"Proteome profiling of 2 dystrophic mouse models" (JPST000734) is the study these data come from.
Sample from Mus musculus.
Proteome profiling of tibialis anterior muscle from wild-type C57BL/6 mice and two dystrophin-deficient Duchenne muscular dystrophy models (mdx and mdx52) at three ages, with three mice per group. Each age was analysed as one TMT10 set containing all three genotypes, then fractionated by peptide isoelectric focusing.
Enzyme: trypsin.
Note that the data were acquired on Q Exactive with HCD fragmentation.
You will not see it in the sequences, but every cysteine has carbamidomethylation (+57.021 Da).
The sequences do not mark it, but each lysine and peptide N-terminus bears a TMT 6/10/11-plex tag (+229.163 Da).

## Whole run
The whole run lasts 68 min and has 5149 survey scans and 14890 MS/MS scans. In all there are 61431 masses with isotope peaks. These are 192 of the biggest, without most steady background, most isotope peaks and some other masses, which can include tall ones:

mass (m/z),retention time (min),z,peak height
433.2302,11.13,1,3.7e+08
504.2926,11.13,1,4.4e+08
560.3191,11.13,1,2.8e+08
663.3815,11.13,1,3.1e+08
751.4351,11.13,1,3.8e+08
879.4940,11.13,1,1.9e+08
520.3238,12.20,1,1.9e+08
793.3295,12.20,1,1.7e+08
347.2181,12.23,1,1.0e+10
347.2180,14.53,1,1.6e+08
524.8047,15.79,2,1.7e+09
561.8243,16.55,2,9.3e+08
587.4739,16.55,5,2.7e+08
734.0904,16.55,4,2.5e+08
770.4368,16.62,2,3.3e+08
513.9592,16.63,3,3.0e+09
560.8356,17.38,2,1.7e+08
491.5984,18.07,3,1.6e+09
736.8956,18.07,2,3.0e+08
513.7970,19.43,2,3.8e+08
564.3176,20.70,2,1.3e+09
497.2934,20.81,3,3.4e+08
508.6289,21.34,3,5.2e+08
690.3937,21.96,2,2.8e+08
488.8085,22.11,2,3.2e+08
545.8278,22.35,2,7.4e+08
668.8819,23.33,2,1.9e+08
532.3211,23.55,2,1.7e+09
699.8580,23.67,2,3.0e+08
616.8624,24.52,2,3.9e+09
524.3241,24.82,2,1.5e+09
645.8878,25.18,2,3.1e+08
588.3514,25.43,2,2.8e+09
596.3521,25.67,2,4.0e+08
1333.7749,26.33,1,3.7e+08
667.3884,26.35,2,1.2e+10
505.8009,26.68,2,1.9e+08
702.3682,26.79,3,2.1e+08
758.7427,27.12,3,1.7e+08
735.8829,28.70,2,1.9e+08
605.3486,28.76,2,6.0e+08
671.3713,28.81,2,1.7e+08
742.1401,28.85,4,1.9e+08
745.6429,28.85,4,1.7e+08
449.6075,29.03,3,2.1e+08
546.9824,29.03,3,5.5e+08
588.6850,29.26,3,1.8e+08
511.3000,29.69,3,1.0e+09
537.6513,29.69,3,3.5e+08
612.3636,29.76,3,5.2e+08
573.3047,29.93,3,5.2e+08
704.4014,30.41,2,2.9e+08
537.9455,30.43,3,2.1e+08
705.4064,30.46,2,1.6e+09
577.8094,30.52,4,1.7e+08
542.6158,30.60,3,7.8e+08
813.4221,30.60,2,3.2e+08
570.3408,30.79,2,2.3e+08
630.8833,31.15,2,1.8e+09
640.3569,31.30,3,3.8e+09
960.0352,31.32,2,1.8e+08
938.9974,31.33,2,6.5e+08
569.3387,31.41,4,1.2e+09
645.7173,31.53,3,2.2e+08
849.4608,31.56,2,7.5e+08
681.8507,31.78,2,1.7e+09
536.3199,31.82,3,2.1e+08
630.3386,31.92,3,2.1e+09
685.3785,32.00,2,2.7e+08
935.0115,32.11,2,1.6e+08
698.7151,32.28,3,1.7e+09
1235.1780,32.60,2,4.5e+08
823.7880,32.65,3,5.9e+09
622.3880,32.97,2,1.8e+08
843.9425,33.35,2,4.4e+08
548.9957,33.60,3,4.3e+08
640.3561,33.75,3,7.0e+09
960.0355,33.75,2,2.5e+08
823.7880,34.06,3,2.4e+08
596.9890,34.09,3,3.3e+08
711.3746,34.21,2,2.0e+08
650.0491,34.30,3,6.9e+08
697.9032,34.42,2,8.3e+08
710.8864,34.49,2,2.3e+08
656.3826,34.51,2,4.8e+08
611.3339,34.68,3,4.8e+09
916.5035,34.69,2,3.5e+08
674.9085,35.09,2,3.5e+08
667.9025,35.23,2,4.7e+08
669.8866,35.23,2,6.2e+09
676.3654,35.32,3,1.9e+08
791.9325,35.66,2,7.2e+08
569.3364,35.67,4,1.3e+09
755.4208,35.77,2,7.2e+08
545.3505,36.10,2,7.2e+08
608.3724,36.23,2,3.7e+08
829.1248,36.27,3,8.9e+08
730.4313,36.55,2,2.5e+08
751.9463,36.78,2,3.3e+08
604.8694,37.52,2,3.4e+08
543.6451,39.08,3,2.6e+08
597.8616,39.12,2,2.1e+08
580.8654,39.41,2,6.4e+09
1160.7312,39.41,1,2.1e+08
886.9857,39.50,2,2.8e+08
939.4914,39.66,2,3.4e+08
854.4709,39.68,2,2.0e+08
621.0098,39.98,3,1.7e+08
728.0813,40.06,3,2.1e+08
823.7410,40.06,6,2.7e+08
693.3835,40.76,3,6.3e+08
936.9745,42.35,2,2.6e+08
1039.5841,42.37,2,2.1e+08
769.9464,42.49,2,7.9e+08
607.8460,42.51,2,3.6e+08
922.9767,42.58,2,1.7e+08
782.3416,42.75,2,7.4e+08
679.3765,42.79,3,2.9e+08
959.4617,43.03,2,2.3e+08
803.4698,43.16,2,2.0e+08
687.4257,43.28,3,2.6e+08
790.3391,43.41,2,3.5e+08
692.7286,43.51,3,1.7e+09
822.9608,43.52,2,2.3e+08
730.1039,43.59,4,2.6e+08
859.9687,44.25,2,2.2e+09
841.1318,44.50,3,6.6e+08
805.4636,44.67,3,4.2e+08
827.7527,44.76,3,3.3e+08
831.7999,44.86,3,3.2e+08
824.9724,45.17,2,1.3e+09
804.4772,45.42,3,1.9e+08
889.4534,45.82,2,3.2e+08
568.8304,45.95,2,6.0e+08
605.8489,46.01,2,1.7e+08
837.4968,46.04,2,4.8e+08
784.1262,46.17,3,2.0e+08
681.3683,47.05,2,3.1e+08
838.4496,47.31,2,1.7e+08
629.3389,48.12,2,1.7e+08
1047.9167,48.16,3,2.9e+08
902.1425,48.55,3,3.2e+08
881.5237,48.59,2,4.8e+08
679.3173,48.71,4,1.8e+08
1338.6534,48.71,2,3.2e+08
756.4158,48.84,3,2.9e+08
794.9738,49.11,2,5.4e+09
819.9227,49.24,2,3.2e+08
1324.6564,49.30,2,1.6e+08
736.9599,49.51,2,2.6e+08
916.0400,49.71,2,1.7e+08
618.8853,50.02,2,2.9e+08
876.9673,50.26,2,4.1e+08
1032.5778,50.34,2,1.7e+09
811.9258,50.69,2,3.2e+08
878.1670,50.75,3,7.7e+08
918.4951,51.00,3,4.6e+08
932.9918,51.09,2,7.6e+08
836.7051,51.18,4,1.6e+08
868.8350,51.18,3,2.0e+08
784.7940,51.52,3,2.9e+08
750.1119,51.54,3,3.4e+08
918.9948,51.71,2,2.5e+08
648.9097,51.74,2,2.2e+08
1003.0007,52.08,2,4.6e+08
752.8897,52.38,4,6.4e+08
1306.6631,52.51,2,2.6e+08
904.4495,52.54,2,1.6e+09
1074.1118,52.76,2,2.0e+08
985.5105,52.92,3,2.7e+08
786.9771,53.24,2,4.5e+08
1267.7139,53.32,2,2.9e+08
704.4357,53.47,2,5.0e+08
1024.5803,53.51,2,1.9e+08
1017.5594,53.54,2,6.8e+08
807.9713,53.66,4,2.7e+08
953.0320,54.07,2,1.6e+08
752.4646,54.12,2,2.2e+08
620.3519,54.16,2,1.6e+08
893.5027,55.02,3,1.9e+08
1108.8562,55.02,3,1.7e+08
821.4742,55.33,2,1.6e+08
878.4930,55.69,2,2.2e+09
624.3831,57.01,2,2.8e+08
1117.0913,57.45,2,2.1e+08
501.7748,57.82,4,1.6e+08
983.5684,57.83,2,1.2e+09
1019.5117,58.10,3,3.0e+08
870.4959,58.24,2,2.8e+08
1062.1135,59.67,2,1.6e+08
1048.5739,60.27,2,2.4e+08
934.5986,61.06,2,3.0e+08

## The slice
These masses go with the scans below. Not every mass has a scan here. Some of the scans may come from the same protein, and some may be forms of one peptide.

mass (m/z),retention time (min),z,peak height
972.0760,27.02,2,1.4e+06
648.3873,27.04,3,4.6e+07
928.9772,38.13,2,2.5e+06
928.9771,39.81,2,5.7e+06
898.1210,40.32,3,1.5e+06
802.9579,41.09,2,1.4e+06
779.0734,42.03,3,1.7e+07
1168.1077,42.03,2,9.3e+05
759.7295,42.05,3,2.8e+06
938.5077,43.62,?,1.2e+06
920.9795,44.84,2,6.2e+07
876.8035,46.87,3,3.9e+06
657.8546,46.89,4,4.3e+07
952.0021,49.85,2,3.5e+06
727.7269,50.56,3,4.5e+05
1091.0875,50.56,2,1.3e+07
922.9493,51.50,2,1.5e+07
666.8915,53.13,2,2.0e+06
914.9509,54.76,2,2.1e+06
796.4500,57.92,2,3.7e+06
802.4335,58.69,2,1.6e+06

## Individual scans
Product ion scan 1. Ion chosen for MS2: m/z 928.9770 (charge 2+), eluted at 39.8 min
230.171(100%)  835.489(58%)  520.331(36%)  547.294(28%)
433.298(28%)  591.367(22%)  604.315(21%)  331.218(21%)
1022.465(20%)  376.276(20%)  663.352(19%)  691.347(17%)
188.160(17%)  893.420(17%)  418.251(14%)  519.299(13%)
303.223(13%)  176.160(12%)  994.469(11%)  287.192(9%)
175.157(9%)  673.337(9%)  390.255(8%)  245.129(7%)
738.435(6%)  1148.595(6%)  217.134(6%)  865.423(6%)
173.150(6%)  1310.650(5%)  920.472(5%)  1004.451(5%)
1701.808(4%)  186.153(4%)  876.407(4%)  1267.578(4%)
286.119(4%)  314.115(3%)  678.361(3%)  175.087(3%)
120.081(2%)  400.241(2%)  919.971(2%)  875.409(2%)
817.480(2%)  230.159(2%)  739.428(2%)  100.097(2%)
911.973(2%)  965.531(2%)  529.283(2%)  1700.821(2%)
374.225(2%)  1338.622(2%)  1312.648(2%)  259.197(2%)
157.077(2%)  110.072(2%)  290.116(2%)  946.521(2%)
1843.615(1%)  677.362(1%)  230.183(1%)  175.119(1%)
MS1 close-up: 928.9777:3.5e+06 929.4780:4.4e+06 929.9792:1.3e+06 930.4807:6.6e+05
Peak identities: 120.081 imm F, 217.134 internal PF-CO, 230.171 cleaved tag, 245.129 internal PF, 290.116 internal SW[Oxidation], 303.223 a1, 331.218 b1, 376.276 y1, 390.255 a2, 400.241 b2-H2O, 418.251 b2, 433.298 y2, 519.299 a3, 520.331 y3, 529.283 b3-H2O, 547.294 b3, 591.367 y4, 604.315 b4, 663.352 a5, 673.337 b5-H2O, 691.347 b5, 738.435 y5, 817.480 y6-H2O, 835.489 y6, 865.423 a6, 875.409 b6-H2O, 893.420 b6, 919.971 p-H2O^2, 946.521 y7-H2O, 994.469 a7, 1004.451 b7-H2O, 1022.465 b7, 1148.595 y8-H2O, 1310.650 y10
Rank 1: TSEGSW[Oxidation]EPFASGK (prob. 0.90)
From: Transthyretin (Ttr, P07309)

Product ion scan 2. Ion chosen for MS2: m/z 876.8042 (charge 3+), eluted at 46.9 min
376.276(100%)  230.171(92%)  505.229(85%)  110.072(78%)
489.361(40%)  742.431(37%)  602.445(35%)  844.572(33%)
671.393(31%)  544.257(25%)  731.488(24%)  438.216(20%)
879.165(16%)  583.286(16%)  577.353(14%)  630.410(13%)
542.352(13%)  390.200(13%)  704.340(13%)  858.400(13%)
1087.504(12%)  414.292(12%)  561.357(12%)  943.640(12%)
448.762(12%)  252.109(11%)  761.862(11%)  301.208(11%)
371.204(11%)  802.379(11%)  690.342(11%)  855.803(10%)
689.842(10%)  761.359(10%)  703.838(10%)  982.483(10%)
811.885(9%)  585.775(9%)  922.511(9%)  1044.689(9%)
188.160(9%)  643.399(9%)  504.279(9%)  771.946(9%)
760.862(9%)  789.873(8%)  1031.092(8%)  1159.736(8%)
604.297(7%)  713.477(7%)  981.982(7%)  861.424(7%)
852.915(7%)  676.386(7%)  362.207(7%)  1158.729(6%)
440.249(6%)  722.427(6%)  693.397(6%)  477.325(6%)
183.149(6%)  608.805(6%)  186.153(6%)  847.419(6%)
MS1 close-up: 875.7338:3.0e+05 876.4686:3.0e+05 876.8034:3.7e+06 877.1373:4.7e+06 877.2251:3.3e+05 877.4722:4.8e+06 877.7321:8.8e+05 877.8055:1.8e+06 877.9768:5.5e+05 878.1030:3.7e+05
Peak identities: 110.072 imm H, 230.171 cleaved tag, 252.109 internal HN, 362.207 a1, 371.204 internal DVR, 376.276 y1, 390.200 b1, 438.216 b5^2, 489.361 y2, 505.229 b2, 544.257 b7^2, 602.445 y3, 604.297 b3, 713.477 y4-H2O, 731.488 y4, 844.572 y5, 858.400 b5-NH3, 943.640 y6, 1044.689 y7, 1087.504 b7, 1158.729 y8, 1159.736 y8 isotope
Rank 1: CDVRDPDM[Oxidation]VHNTVLELIK (prob. 0.99)
From: 2,4-dienoyl-CoA reductase [(3E)-enoyl-CoA-producing], mitochondrial (Decr1, Q9CQ62)

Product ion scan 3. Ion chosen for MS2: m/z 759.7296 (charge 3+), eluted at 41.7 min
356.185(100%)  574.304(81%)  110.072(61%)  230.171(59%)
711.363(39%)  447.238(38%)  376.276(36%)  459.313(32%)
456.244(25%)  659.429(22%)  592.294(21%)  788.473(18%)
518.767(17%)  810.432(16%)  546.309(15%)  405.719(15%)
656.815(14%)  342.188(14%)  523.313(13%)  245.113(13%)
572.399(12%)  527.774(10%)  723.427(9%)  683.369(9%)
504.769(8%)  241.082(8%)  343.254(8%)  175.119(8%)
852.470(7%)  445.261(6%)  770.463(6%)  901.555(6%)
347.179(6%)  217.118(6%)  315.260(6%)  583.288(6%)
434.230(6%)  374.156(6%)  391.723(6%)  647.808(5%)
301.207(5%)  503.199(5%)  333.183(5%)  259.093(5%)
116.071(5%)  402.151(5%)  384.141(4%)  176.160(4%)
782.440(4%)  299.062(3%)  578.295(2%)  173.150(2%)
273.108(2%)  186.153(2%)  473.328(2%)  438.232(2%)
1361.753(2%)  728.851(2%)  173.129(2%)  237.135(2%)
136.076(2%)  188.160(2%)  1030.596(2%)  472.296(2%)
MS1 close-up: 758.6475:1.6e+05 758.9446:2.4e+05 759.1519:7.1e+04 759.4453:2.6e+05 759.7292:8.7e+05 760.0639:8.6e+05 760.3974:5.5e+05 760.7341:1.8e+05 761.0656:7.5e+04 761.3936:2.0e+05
Peak identities: 110.072 imm H, 217.118 internal TE[Methyl]-CO, 230.171 cleaved tag, 237.135 internal HV, 241.082 internal EE-H2O, 245.113 internal TE[Methyl], 259.093 internal EE, 273.108 internal E[Methyl]E, 301.207 b1, 347.179 b5-H2O^2, 356.185 b5^2, 374.156 internal TE[Methyl]E, 376.276 y1, 384.141 internal E[Methyl]EE-H2O, 402.151 internal E[Methyl]EE, 405.719 b6^2, 445.261 b3, 447.238 b7-H2O^2, 456.244 b7^2, 459.313 y2-CH4SO, 503.199 internal TE[Methyl]EE, 518.767 b8-H2O^2, 523.313 y2, 527.774 b8^2, 546.309 a4, 572.399 y3-CH4SO, 574.304 b4, 583.288 b9-H2O^2, 592.294 b9^2, 647.808 b10-H2O^2, 656.815 b10^2, 659.429 y4-CH4SO, 683.369 a5, 711.363 b5, 723.427 y4, 782.440 a6, 788.473 y5-CH4SO, 810.432 b6, 852.470 y5, 901.555 y6-CH4SO, 1030.596 y7-CH4SO
Rank 1: ASGEHVTE[Methyl]EEIESLM[Oxidation]K (prob. 0.85) or ASGEHVTEE[Methyl]EIESLM[Oxidation]K (prob. 0.05)
The peaks do not settle the modification site.
From: Troponin C, skeletal muscle (Tnnc2, P20801)

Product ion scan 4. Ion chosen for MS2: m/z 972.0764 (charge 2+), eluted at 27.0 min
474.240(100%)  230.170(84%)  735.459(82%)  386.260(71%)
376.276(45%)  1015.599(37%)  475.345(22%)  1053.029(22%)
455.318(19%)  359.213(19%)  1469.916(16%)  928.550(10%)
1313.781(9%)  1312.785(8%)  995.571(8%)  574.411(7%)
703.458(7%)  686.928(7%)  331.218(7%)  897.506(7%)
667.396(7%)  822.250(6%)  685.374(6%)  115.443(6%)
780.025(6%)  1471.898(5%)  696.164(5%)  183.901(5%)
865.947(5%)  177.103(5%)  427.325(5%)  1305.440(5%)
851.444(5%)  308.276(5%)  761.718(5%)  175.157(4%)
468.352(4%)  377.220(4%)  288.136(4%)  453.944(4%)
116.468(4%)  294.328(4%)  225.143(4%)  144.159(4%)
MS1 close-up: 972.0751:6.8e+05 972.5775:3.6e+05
Peak identities: 230.170 cleaved tag, 331.218 a1, 359.213 b1, 376.276 y1, 427.325 internal PK-CO, 455.318 internal PK, 474.240 b2, 475.345 y2, 574.411 y3, 667.396 internal DPKP, 685.374 b8^2, 686.928 y8^2, 703.458 y4, 735.459 y9^2, 928.550 b4, 1015.599 y7, 1469.916 y9
Rank 1: EDPKPSQEVVK (prob. 0.99)
From: Histone-lysine N-methyltransferase Smyd1 (Smyd1, P97443)

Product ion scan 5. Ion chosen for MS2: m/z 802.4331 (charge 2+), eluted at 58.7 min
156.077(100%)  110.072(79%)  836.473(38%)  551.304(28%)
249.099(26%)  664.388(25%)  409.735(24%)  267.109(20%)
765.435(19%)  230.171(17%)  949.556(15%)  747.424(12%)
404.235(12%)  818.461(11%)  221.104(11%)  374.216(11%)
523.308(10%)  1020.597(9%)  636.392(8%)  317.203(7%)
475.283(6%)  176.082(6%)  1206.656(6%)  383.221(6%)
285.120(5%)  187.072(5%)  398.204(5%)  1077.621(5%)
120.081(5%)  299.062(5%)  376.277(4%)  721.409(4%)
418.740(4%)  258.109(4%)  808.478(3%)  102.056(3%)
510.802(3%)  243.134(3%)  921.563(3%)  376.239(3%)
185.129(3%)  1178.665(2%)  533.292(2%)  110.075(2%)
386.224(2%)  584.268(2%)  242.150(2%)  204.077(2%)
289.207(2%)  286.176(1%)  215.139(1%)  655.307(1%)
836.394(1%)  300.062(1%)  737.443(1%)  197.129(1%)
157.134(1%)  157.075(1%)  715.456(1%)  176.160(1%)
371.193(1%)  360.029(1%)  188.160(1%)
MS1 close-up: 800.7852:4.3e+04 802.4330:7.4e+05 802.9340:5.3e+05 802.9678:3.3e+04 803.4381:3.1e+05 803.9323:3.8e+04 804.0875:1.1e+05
Peak identities: 102.056 imm E, 110.072 imm H, 120.081 imm F, 156.077 y1, 157.134 internal AL-CO, 185.129 internal AL, 187.072 internal GE, 197.129 internal IT-H2O, 215.139 internal IT, 230.171 cleaved tag, 242.150 internal LAG, 243.134 internal EL, 258.109 internal AGE, 267.109 y2-H2O, 285.120 y2, 286.176 internal ITA, 289.207 a1, 317.203 b1, 371.193 internal LAGE, 376.239 a2, 386.224 b2-H2O, 398.204 y3, 404.235 b2, 523.308 a3, 533.292 b3-H2O, 551.304 b3, 584.268 y5, 636.392 a4, 655.307 y6, 664.388 b4, 737.443 a5, 747.424 b5-H2O, 765.435 b5, 808.478 a6, 818.461 b6-H2O, 836.473 b6, 921.563 a7, 949.556 b7, 1020.597 b8, 1077.621 b9, 1178.665 a10, 1206.656 b10
Rank 1: SSFITALAGELEH (prob. 0.99)
From: Mitochondrial chaperone BCS1 (Bcs1l, Q9CZP5)

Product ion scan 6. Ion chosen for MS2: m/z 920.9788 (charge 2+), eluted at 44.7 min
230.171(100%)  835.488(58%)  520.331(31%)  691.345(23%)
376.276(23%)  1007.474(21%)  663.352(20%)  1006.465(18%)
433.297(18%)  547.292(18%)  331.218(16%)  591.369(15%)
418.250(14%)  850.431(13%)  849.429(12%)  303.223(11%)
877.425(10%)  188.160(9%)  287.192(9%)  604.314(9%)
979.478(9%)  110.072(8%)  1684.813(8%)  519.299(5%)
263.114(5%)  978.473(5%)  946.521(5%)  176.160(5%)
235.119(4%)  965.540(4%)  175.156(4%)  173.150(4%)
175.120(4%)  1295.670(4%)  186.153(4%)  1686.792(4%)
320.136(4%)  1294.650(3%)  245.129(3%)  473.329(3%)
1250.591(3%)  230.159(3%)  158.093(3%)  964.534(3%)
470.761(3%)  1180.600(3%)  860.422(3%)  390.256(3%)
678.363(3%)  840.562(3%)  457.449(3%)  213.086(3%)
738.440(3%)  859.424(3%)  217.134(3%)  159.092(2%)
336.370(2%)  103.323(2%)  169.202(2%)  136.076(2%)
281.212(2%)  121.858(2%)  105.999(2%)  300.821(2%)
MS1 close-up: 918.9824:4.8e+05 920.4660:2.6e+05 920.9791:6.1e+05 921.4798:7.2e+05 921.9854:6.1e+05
Relative to scan 1, the neutral mass is about 16.00 Da lighter. The peaks in common include that scan's b4, b5, y1, y2, y3, y4, y5 and y6. Shifted by that mass: scan 1's b6 to 877.425, b7 to 1006.465.
Peak identities: 159.092 imm W, 217.134 internal PF-CO, 230.171 cleaved tag, 245.129 internal PF, 303.223 a1, 331.218 b1, 376.276 y1, 390.256 a2, 418.250 b2, 433.297 y2, 519.299 a3, 520.331 y3, 547.292 b3, 591.369 y4, 604.314 b4, 663.352 a5, 691.345 b5, 738.440 y5, 835.488 y6, 849.429 a6, 877.425 b6, 946.521 y7-H2O, 964.534 y7, 978.473 a7, 1006.465 b7, 1007.474 b7 isotope, 1250.591 b9
Rank 1: TSEGSWEPFASGK (prob. 0.99)
From: Transthyretin (Ttr, P07309)

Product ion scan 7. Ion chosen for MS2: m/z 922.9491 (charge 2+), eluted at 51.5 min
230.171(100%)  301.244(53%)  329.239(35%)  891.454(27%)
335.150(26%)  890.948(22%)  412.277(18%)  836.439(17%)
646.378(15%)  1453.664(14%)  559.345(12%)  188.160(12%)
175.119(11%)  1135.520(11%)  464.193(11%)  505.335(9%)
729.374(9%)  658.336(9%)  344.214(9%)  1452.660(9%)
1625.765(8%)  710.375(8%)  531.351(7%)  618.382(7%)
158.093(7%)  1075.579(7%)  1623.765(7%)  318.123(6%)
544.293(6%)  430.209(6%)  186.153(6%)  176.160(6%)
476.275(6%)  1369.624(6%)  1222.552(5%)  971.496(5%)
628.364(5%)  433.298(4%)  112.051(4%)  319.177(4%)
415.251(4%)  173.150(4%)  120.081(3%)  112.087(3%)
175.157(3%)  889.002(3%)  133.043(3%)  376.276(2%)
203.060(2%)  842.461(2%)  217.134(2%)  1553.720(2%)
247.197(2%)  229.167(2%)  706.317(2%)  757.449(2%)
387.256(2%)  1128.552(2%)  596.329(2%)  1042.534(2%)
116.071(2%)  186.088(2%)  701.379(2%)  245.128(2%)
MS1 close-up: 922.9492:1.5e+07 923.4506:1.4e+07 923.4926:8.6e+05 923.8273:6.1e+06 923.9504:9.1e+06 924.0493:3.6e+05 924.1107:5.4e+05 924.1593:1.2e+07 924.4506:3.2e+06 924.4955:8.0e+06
Peak identities: 112.087 imm R-NH3, 120.081 imm F, 133.043 imm C(cam), 158.093 y1-NH3, 175.119 y1, 230.171 cleaved tag, 301.244 a1, 318.123 y2-NH3, 329.239 b1, 335.150 y2, 412.277 b2-CH4SO, 430.209 internal PFGQ, 464.193 y3, 476.275 b2, 559.345 b3-CH4SO, 646.378 b4-CH4SO, 706.317 y5, 710.375 b4, 890.948 p-CH4SO^2, 891.454 p-CH4SO^2 isotope, 1075.579 b8-CH4SO, 1135.520 y9, 1222.552 y10, 1369.624 y11, 1452.660 y12-CH4SO, 1453.664 y12-CH4SO isotope
Rank 1: VM[Oxidation]FSPFGQIEECR (prob. 0.99)
From: CUGBP Elav-like family member 2 (Celf2, Q9Z0H4)

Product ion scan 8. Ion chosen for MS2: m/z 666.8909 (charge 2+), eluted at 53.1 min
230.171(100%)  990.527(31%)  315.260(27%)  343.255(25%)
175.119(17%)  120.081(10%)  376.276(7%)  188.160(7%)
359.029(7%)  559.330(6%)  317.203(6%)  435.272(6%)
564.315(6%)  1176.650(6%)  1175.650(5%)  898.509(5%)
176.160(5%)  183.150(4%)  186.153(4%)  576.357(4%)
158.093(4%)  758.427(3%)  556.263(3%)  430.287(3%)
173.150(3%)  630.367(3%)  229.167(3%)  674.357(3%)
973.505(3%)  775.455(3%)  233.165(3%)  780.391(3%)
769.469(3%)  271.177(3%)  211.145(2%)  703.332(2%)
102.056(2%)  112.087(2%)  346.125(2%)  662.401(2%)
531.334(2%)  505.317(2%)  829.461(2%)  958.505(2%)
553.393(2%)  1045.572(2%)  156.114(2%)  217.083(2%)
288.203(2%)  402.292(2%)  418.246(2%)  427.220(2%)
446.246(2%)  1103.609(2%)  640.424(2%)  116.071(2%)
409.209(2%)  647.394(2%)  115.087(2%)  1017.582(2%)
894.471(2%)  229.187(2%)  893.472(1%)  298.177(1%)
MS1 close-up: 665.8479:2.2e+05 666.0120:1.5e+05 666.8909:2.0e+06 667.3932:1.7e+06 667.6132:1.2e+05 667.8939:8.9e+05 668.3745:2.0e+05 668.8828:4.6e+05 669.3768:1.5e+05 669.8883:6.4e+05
Peak identities: 102.056 imm E, 112.087 imm R-NH3, 120.081 imm F, 158.093 y1-NH3, 175.119 y1, 230.171 cleaved tag, 271.177 y2-NH3, 288.203 y2, 298.177 internal PLS, 315.260 a1, 343.255 b1, 346.125 internal SEE, 418.246 y3-NH3, 427.220 internal PLSE, 435.272 y3, 553.393 b3, 556.263 internal PLSEE, 564.315 y4, 640.424 b4, 703.332 internal PLSEEF, 769.469 b5, 780.391 y6, 893.472 y7, 894.471 y7 isotope, 898.509 b6, 973.505 y8-NH3, 990.527 y8, 1045.572 b7
Rank 1: IPLSEEFLR (prob. 0.99)
From: Aldehyde oxidase 1 (Aox1, O54754)
Further peaks fit a co-eluting peptide: SLEAQAEK (2+), giving 376.276 y1, 430.287 b2, 505.317 y2, 559.330 b3, 576.357 y3, 630.367 b4, 758.427 b5, 775.455 y5, 829.461 b6, 958.505 b7, 1017.582 y7

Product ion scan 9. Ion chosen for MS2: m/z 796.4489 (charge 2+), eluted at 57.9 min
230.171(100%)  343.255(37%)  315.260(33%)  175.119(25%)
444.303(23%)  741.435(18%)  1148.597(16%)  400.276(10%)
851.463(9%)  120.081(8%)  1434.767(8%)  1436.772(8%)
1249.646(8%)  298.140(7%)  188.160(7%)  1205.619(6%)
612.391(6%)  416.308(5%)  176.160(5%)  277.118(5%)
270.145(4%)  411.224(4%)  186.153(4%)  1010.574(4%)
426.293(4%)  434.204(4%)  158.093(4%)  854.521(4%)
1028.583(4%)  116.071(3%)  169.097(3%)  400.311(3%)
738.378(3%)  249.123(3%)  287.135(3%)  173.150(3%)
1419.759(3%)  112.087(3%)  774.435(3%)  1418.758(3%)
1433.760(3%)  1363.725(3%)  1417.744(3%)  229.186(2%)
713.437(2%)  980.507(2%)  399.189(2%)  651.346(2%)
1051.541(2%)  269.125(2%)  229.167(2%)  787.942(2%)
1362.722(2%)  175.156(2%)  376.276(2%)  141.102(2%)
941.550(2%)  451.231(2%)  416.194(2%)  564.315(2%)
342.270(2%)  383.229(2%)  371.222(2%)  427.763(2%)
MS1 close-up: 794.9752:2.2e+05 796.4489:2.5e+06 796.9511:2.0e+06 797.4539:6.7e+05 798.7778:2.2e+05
Peak identities: 112.087 imm R-NH3, 120.081 imm F, 141.102 internal PA-CO, 158.093 y1-NH3, 169.097 internal PA, 175.119 y1, 230.171 cleaved tag, 249.123 internal FE-CO, 270.145 internal TPA, 277.118 internal FE, 287.135 y2-NH3, 298.140 internal PAE, 315.260 a1, 343.255 b1, 399.189 internal TPAE, 411.224 internal PAEI, 416.308 a2, 426.293 b2-H2O, 434.204 y3-NH3, 444.303 b2, 451.231 y3, 564.315 y4, 612.391 b4, 651.346 y5, 713.437 a5, 738.378 y6, 741.435 b5, 787.942 p-NH3^2, 851.463 y7, 854.521 b6, 941.550 b7, 980.507 y8, 1010.574 b8-H2O, 1028.583 b8, 1051.541 y9, 1148.597 y10, 1249.646 y11
Rank 1: ITPAEISSLFER (prob. 0.99)
From: SH3 and multiple ankyrin repeat domains protein 3 (Shank3, Q4ACU6)

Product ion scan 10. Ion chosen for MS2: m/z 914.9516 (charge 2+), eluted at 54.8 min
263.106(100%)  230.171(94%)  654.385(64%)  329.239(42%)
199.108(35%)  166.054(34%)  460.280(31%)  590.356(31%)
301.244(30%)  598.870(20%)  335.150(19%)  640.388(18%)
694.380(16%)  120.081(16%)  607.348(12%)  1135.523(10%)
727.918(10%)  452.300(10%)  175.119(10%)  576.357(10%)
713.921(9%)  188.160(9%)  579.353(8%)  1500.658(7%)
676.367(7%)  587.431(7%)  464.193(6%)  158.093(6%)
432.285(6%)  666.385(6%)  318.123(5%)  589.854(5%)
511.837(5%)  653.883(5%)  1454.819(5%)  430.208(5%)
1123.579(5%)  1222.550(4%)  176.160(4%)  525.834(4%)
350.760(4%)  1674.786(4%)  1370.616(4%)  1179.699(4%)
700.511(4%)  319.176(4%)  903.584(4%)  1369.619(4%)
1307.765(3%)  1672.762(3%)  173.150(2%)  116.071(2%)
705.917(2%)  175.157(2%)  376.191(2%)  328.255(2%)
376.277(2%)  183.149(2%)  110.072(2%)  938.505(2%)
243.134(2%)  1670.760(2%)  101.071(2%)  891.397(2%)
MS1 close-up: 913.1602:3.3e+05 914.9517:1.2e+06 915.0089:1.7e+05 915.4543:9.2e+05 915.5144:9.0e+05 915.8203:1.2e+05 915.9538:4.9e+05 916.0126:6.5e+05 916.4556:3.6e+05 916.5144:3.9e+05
Compared with scan 7, this peptide measures about 16.00 Da lighter. The peaks in common include scan 7's b1, y1, y2, y3, y9, y10 and y11. Moved by the same mass: scan 7's b2 to 460.280, b4 to 694.380.
Peak identities: 101.071 imm Q, 120.081 imm F, 158.093 y1-NH3, 175.119 y1, 230.171 cleaved tag, 301.244 a1, 318.123 y2-NH3, 329.239 b1, 335.150 y2, 430.208 internal PFGQ, 432.285 a2, 460.280 b2, 464.193 y3, 579.353 a3, 607.348 b3, 666.385 a4, 676.367 b4-H2O, 694.380 b4, 891.397 y7, 938.505 b6, 1123.579 b8, 1135.523 y9, 1222.550 y10, 1369.619 y11, 1370.616 y11 isotope, 1500.658 y12
Rank 1: VMFSPFGQIEECR (prob. 0.99)
From: CUGBP Elav-like family member 2 (Celf2, Q9Z0H4)

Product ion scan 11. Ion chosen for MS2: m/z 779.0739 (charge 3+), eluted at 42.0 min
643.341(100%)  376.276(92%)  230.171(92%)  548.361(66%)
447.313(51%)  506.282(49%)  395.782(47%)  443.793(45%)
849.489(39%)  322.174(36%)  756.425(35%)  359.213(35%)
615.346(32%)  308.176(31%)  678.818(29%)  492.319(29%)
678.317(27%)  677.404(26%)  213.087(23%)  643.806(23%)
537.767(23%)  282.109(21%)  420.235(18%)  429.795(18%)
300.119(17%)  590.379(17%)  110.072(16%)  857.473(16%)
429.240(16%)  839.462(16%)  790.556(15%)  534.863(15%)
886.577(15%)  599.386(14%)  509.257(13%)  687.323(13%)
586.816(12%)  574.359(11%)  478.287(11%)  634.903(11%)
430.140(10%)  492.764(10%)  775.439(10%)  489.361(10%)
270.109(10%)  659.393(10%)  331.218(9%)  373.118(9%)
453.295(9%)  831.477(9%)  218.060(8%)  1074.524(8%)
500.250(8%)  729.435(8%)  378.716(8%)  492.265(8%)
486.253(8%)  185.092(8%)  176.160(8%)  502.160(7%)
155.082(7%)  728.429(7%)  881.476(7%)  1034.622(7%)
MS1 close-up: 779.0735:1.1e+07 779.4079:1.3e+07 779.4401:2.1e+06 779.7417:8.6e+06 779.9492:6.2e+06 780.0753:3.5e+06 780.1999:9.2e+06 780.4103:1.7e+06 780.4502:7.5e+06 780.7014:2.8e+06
Peak identities: 110.072 imm H, 155.082 internal GP, 185.092 internal PD-CO, 213.087 internal PD, 218.060 internal CG, 230.171 cleaved tag, 270.109 internal GPD, 282.109 internal PDS-H2O, 300.119 internal PDS, 322.174 b3^2, 331.218 a1, 359.213 b1, 376.276 y1, 378.716 b4^2, 420.235 b5-H2O^2, 429.240 b5^2, 430.140 internal CGPD, 447.313 y2, 478.287 a2, 500.250 b6-H2O^2, 506.282 b2, 509.257 b6^2, 537.767 b7^2, 548.361 y3, 615.346 a3, 643.341 b3, 643.806 b9^2, 659.393 y4-H2O, 677.404 y4, 678.317 b10-H2O^2, 678.818 b10-H2O^2 isotope, 687.323 b10^2, 728.429 a4, 756.425 b4, 831.477 y6-H2O, 839.462 b5-H2O, 849.489 y6, 857.473 b5, 1074.524 b7
Rank 1: EFHITCGPDSLATETAK (prob. 0.99)
From: Presequence protease, mitochondrial (Pitrm1, Q8K411)

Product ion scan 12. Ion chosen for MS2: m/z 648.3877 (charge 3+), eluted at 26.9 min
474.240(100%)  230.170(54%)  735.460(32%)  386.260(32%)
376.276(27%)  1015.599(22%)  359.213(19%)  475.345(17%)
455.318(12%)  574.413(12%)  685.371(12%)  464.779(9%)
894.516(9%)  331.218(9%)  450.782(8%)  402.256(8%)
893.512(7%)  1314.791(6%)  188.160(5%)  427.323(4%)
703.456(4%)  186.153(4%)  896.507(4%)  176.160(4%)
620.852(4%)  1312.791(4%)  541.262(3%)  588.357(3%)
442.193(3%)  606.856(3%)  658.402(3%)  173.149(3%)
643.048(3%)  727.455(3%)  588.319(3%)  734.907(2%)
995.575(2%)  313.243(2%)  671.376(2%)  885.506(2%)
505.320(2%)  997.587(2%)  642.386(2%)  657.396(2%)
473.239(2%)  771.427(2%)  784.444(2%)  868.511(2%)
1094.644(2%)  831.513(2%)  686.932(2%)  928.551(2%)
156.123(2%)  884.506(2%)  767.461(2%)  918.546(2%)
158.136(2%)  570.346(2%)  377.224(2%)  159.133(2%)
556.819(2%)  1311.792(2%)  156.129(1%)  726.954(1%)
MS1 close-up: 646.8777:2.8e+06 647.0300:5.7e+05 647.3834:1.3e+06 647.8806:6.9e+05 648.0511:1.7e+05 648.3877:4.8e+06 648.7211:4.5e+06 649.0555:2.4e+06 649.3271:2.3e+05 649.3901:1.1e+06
Same neutral mass as scan 4, at another charge and at about the same time. The peaks in common include scan 4's b8^2, y1, y2, y3, y4, y7, y8^2 and y9^2.
Peak identities: 230.170 cleaved tag, 331.218 a1, 359.213 b1, 376.276 y1, 427.323 internal PK-CO, 442.193 internal PSQE, 455.318 internal PK, 464.779 b4^2, 474.240 b2, 475.345 y2, 541.262 internal PSQEV, 556.819 b6^2, 570.346 internal DPK, 574.413 y3, 620.852 b7^2, 642.386 p-H2O^3, 685.371 b8^2, 686.932 y8^2, 703.456 y4, 734.907 b9^2, 735.460 y9^2, 767.461 internal PKPSQ, 784.444 b10^2, 831.513 y5, 896.507 internal PKPSQE, 918.546 y6, 928.551 b4, 997.587 y7-H2O, 1015.599 y7
Rank 1: EDPKPSQEVVK (prob. 0.99)
From: Histone-lysine N-methyltransferase Smyd1 (Smyd1, P97443)

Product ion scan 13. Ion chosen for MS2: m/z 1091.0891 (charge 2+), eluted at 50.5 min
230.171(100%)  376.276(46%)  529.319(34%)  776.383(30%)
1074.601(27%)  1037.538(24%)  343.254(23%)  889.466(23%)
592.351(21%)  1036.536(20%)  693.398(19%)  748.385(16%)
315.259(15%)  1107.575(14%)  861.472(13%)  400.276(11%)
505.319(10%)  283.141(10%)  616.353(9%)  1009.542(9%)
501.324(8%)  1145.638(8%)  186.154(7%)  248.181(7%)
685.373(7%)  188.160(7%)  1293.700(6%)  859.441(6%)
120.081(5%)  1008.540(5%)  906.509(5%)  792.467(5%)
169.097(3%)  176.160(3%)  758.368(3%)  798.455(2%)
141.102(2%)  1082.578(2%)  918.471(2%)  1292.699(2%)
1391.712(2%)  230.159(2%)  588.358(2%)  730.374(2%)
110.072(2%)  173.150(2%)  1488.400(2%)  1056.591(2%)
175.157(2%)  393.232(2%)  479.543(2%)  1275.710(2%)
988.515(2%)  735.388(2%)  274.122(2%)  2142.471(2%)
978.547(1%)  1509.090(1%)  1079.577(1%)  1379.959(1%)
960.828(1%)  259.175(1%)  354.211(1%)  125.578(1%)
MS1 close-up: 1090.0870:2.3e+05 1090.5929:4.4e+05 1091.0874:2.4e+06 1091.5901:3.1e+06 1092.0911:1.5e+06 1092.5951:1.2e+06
Peak identities: 120.081 imm F, 141.102 internal AP-CO, 169.097 internal AP, 230.171 cleaved tag, 274.122 internal CI, 283.141 internal PAN, 315.259 a1, 343.254 b1, 376.276 y1, 400.276 b2, 501.324 a3, 505.319 y2, 529.319 b3, 588.358 a4, 592.351 y3, 616.353 b4, 693.398 y4, 748.385 a5, 758.368 b5-H2O, 776.383 b5, 792.467 y5, 861.472 a6, 889.466 b6, 906.509 y6, 1008.540 a7, 1036.536 b7, 1037.538 b7 isotope, 1056.591 y8-H2O, 1074.601 y8, 1079.577 a8, 1082.578 p-NH3^2, 1107.575 b8, 1145.638 y9, 1292.699 y10
Rank 1: LGESCIFAPANVTSEK (prob. 0.99)
From: 3-hydroxyacyl-CoA dehydrogenase type-2 (Hsd17b10, O08756)

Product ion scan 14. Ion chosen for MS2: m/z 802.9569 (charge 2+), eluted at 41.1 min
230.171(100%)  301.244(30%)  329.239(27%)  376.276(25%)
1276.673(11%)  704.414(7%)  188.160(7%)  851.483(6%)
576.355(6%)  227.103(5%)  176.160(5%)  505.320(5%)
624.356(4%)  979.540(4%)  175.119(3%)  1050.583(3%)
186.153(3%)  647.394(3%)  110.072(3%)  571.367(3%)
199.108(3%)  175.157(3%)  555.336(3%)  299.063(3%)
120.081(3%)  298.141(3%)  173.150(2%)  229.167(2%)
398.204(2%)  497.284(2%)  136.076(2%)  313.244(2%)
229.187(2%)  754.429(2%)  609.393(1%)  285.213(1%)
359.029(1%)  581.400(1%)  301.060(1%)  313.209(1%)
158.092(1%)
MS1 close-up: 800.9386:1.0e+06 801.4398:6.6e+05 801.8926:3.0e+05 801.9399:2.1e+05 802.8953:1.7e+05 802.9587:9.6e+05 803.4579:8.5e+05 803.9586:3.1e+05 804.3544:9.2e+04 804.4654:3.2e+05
Peak identities: 120.081 imm F, 199.108 internal PE-CO, 227.103 internal PE, 230.171 cleaved tag, 298.141 internal PEA, 301.244 a1, 329.239 b1, 376.276 y1, 505.320 y2, 555.336 b3, 576.355 y3, 647.394 y4, 704.414 y5, 754.429 b6, 851.483 y6, 979.540 y8, 1050.583 y9, 1276.673 y11
Rank 1: VPEAGAFGAAEK (prob. 0.99)
From: TNFAIP3-interacting protein 1 (Tnip1, Q9WUU8)

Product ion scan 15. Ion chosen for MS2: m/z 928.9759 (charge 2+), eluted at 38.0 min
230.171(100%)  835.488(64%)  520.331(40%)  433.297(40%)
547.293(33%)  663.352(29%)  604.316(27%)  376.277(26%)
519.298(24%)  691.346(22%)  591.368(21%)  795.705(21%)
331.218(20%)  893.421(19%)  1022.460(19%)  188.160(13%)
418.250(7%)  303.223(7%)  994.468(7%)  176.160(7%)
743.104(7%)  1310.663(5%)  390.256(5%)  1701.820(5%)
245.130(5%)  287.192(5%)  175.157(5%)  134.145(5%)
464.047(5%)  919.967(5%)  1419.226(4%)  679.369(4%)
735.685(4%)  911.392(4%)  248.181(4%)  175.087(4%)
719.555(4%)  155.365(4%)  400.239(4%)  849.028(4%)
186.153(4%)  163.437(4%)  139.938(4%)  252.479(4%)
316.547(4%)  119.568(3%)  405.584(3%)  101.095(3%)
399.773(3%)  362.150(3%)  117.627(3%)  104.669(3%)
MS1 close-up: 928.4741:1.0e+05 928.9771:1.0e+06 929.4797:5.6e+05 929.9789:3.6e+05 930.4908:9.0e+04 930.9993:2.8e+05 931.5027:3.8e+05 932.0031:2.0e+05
The same precursor as scan 1, but 2 min earlier. Shared peaks include that scan's b6, b7, y1, y2, y3, y4, y6 and y10.
Peak identities: 230.171 cleaved tag, 245.130 internal PF, 303.223 a1, 331.218 b1, 376.277 y1, 390.256 a2, 400.239 b2-H2O, 418.250 b2, 433.297 y2, 519.298 a3, 520.331 y3, 547.293 b3, 591.368 y4, 604.316 b4, 663.352 a5, 691.346 b5, 835.488 y6, 893.421 b6, 919.967 p-H2O^2, 994.468 a7, 1022.460 b7, 1310.663 y10
Rank 1: TSEGSW[Oxidation]EPFASGK (prob. 0.90)
From: Transthyretin (Ttr, P07309)

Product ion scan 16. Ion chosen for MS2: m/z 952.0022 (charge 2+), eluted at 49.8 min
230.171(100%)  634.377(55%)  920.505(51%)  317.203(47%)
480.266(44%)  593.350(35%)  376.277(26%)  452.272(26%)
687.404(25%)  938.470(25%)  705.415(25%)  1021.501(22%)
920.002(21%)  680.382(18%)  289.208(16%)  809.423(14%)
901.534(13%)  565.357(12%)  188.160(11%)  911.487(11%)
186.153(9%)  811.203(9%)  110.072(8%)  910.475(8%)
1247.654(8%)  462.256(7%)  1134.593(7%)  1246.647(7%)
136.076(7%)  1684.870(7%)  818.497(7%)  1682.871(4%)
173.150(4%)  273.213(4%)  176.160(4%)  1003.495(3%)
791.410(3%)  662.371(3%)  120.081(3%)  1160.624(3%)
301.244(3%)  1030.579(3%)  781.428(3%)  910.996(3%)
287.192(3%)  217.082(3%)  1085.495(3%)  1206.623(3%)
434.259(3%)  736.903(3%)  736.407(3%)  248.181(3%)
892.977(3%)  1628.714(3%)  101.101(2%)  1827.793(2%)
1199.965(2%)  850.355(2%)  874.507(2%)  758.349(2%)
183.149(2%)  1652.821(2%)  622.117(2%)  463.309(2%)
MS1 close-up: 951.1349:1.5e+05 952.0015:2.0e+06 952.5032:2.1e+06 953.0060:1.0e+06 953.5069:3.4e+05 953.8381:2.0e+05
Peak identities: 120.081 imm F, 136.076 imm Y, 217.082 internal SE, 230.171 cleaved tag, 289.208 a1, 317.203 b1, 376.277 y1, 452.272 a2, 462.256 b2-H2O, 480.266 b2, 565.357 a3, 593.350 b3, 634.377 y3, 662.371 b4-H2O, 680.382 b4, 687.404 y4-H2O, 705.415 y4, 781.428 a5, 791.410 b5-H2O, 809.423 b5, 818.497 y5, 901.534 y6-CH4SO, 910.475 a6, 920.002 p-CH4SO^2, 938.470 b6, 1021.501 b7-CH4SO, 1030.579 y7-CH4SO, 1085.495 b7, 1134.593 b8-CH4SO, 1246.647 y9-CH4SO, 1247.654 y9-CH4SO isotope
Rank 1: SYLSEEM[Oxidation]IAE[Dehydrated]FK (prob. 0.90)
From: Troponin C, skeletal muscle (Tnnc2, P20801)

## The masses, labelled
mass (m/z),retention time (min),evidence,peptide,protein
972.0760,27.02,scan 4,EDPKPSQEVVK,Smyd1
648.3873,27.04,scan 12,EDPKPSQEVVK,Smyd1
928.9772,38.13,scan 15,TSEGSW[Oxidation]EPFASGK,Ttr
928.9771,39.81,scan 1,TSEGSW[Oxidation]EPFASGK,Ttr
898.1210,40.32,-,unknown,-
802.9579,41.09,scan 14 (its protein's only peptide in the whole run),VPEAGAFGAAEK,Tnip1 (rests on one peptide)
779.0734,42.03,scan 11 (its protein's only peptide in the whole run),EFHITCGPDSLATETAK,Pitrm1 (rests on one peptide)
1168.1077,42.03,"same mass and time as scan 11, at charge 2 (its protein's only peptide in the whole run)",EFHITCGPDSLATETAK,Pitrm1 (rests on one peptide)
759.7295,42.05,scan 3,ASGEHVTE[Methyl]EEIESLM[Oxidation]K (site uncertain),Tnnc2
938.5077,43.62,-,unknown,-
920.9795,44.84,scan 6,TSEGSWEPFASGK,Ttr
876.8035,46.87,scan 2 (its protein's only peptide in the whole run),CDVRDPDM[Oxidation]VHNTVLELIK,Decr1 (rests on one peptide)
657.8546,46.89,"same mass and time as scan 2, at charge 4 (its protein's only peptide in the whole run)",CDVRDPDM[Oxidation]VHNTVLELIK,Decr1 (rests on one peptide)
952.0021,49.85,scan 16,SYLSEEM[Oxidation]IAE[Dehydrated]FK,Tnnc2
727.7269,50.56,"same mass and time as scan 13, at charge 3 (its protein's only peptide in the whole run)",LGESCIFAPANVTSEK,Hsd17b10 (rests on one peptide)
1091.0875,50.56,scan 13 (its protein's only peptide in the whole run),LGESCIFAPANVTSEK,Hsd17b10 (rests on one peptide)
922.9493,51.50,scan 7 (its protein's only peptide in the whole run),VM[Oxidation]FSPFGQIEECR,Celf2 (rests on one peptide)
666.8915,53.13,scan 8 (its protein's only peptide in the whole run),IPLSEEFLR,Aox1 (rests on one peptide)
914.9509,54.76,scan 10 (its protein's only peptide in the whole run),VMFSPFGQIEECR,Celf2 (rests on one peptide)
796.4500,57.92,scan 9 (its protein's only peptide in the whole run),ITPAEISSLFER,Shank3 (rests on one peptide)
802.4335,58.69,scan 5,SSFITALAGELEH,Bcs1l

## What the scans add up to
- Scans 3 and 16: 2 peptides of Troponin C, skeletal muscle (Tnnc2, P20801). These scans cover residues 10-21 and 122-137 of its 160 residues.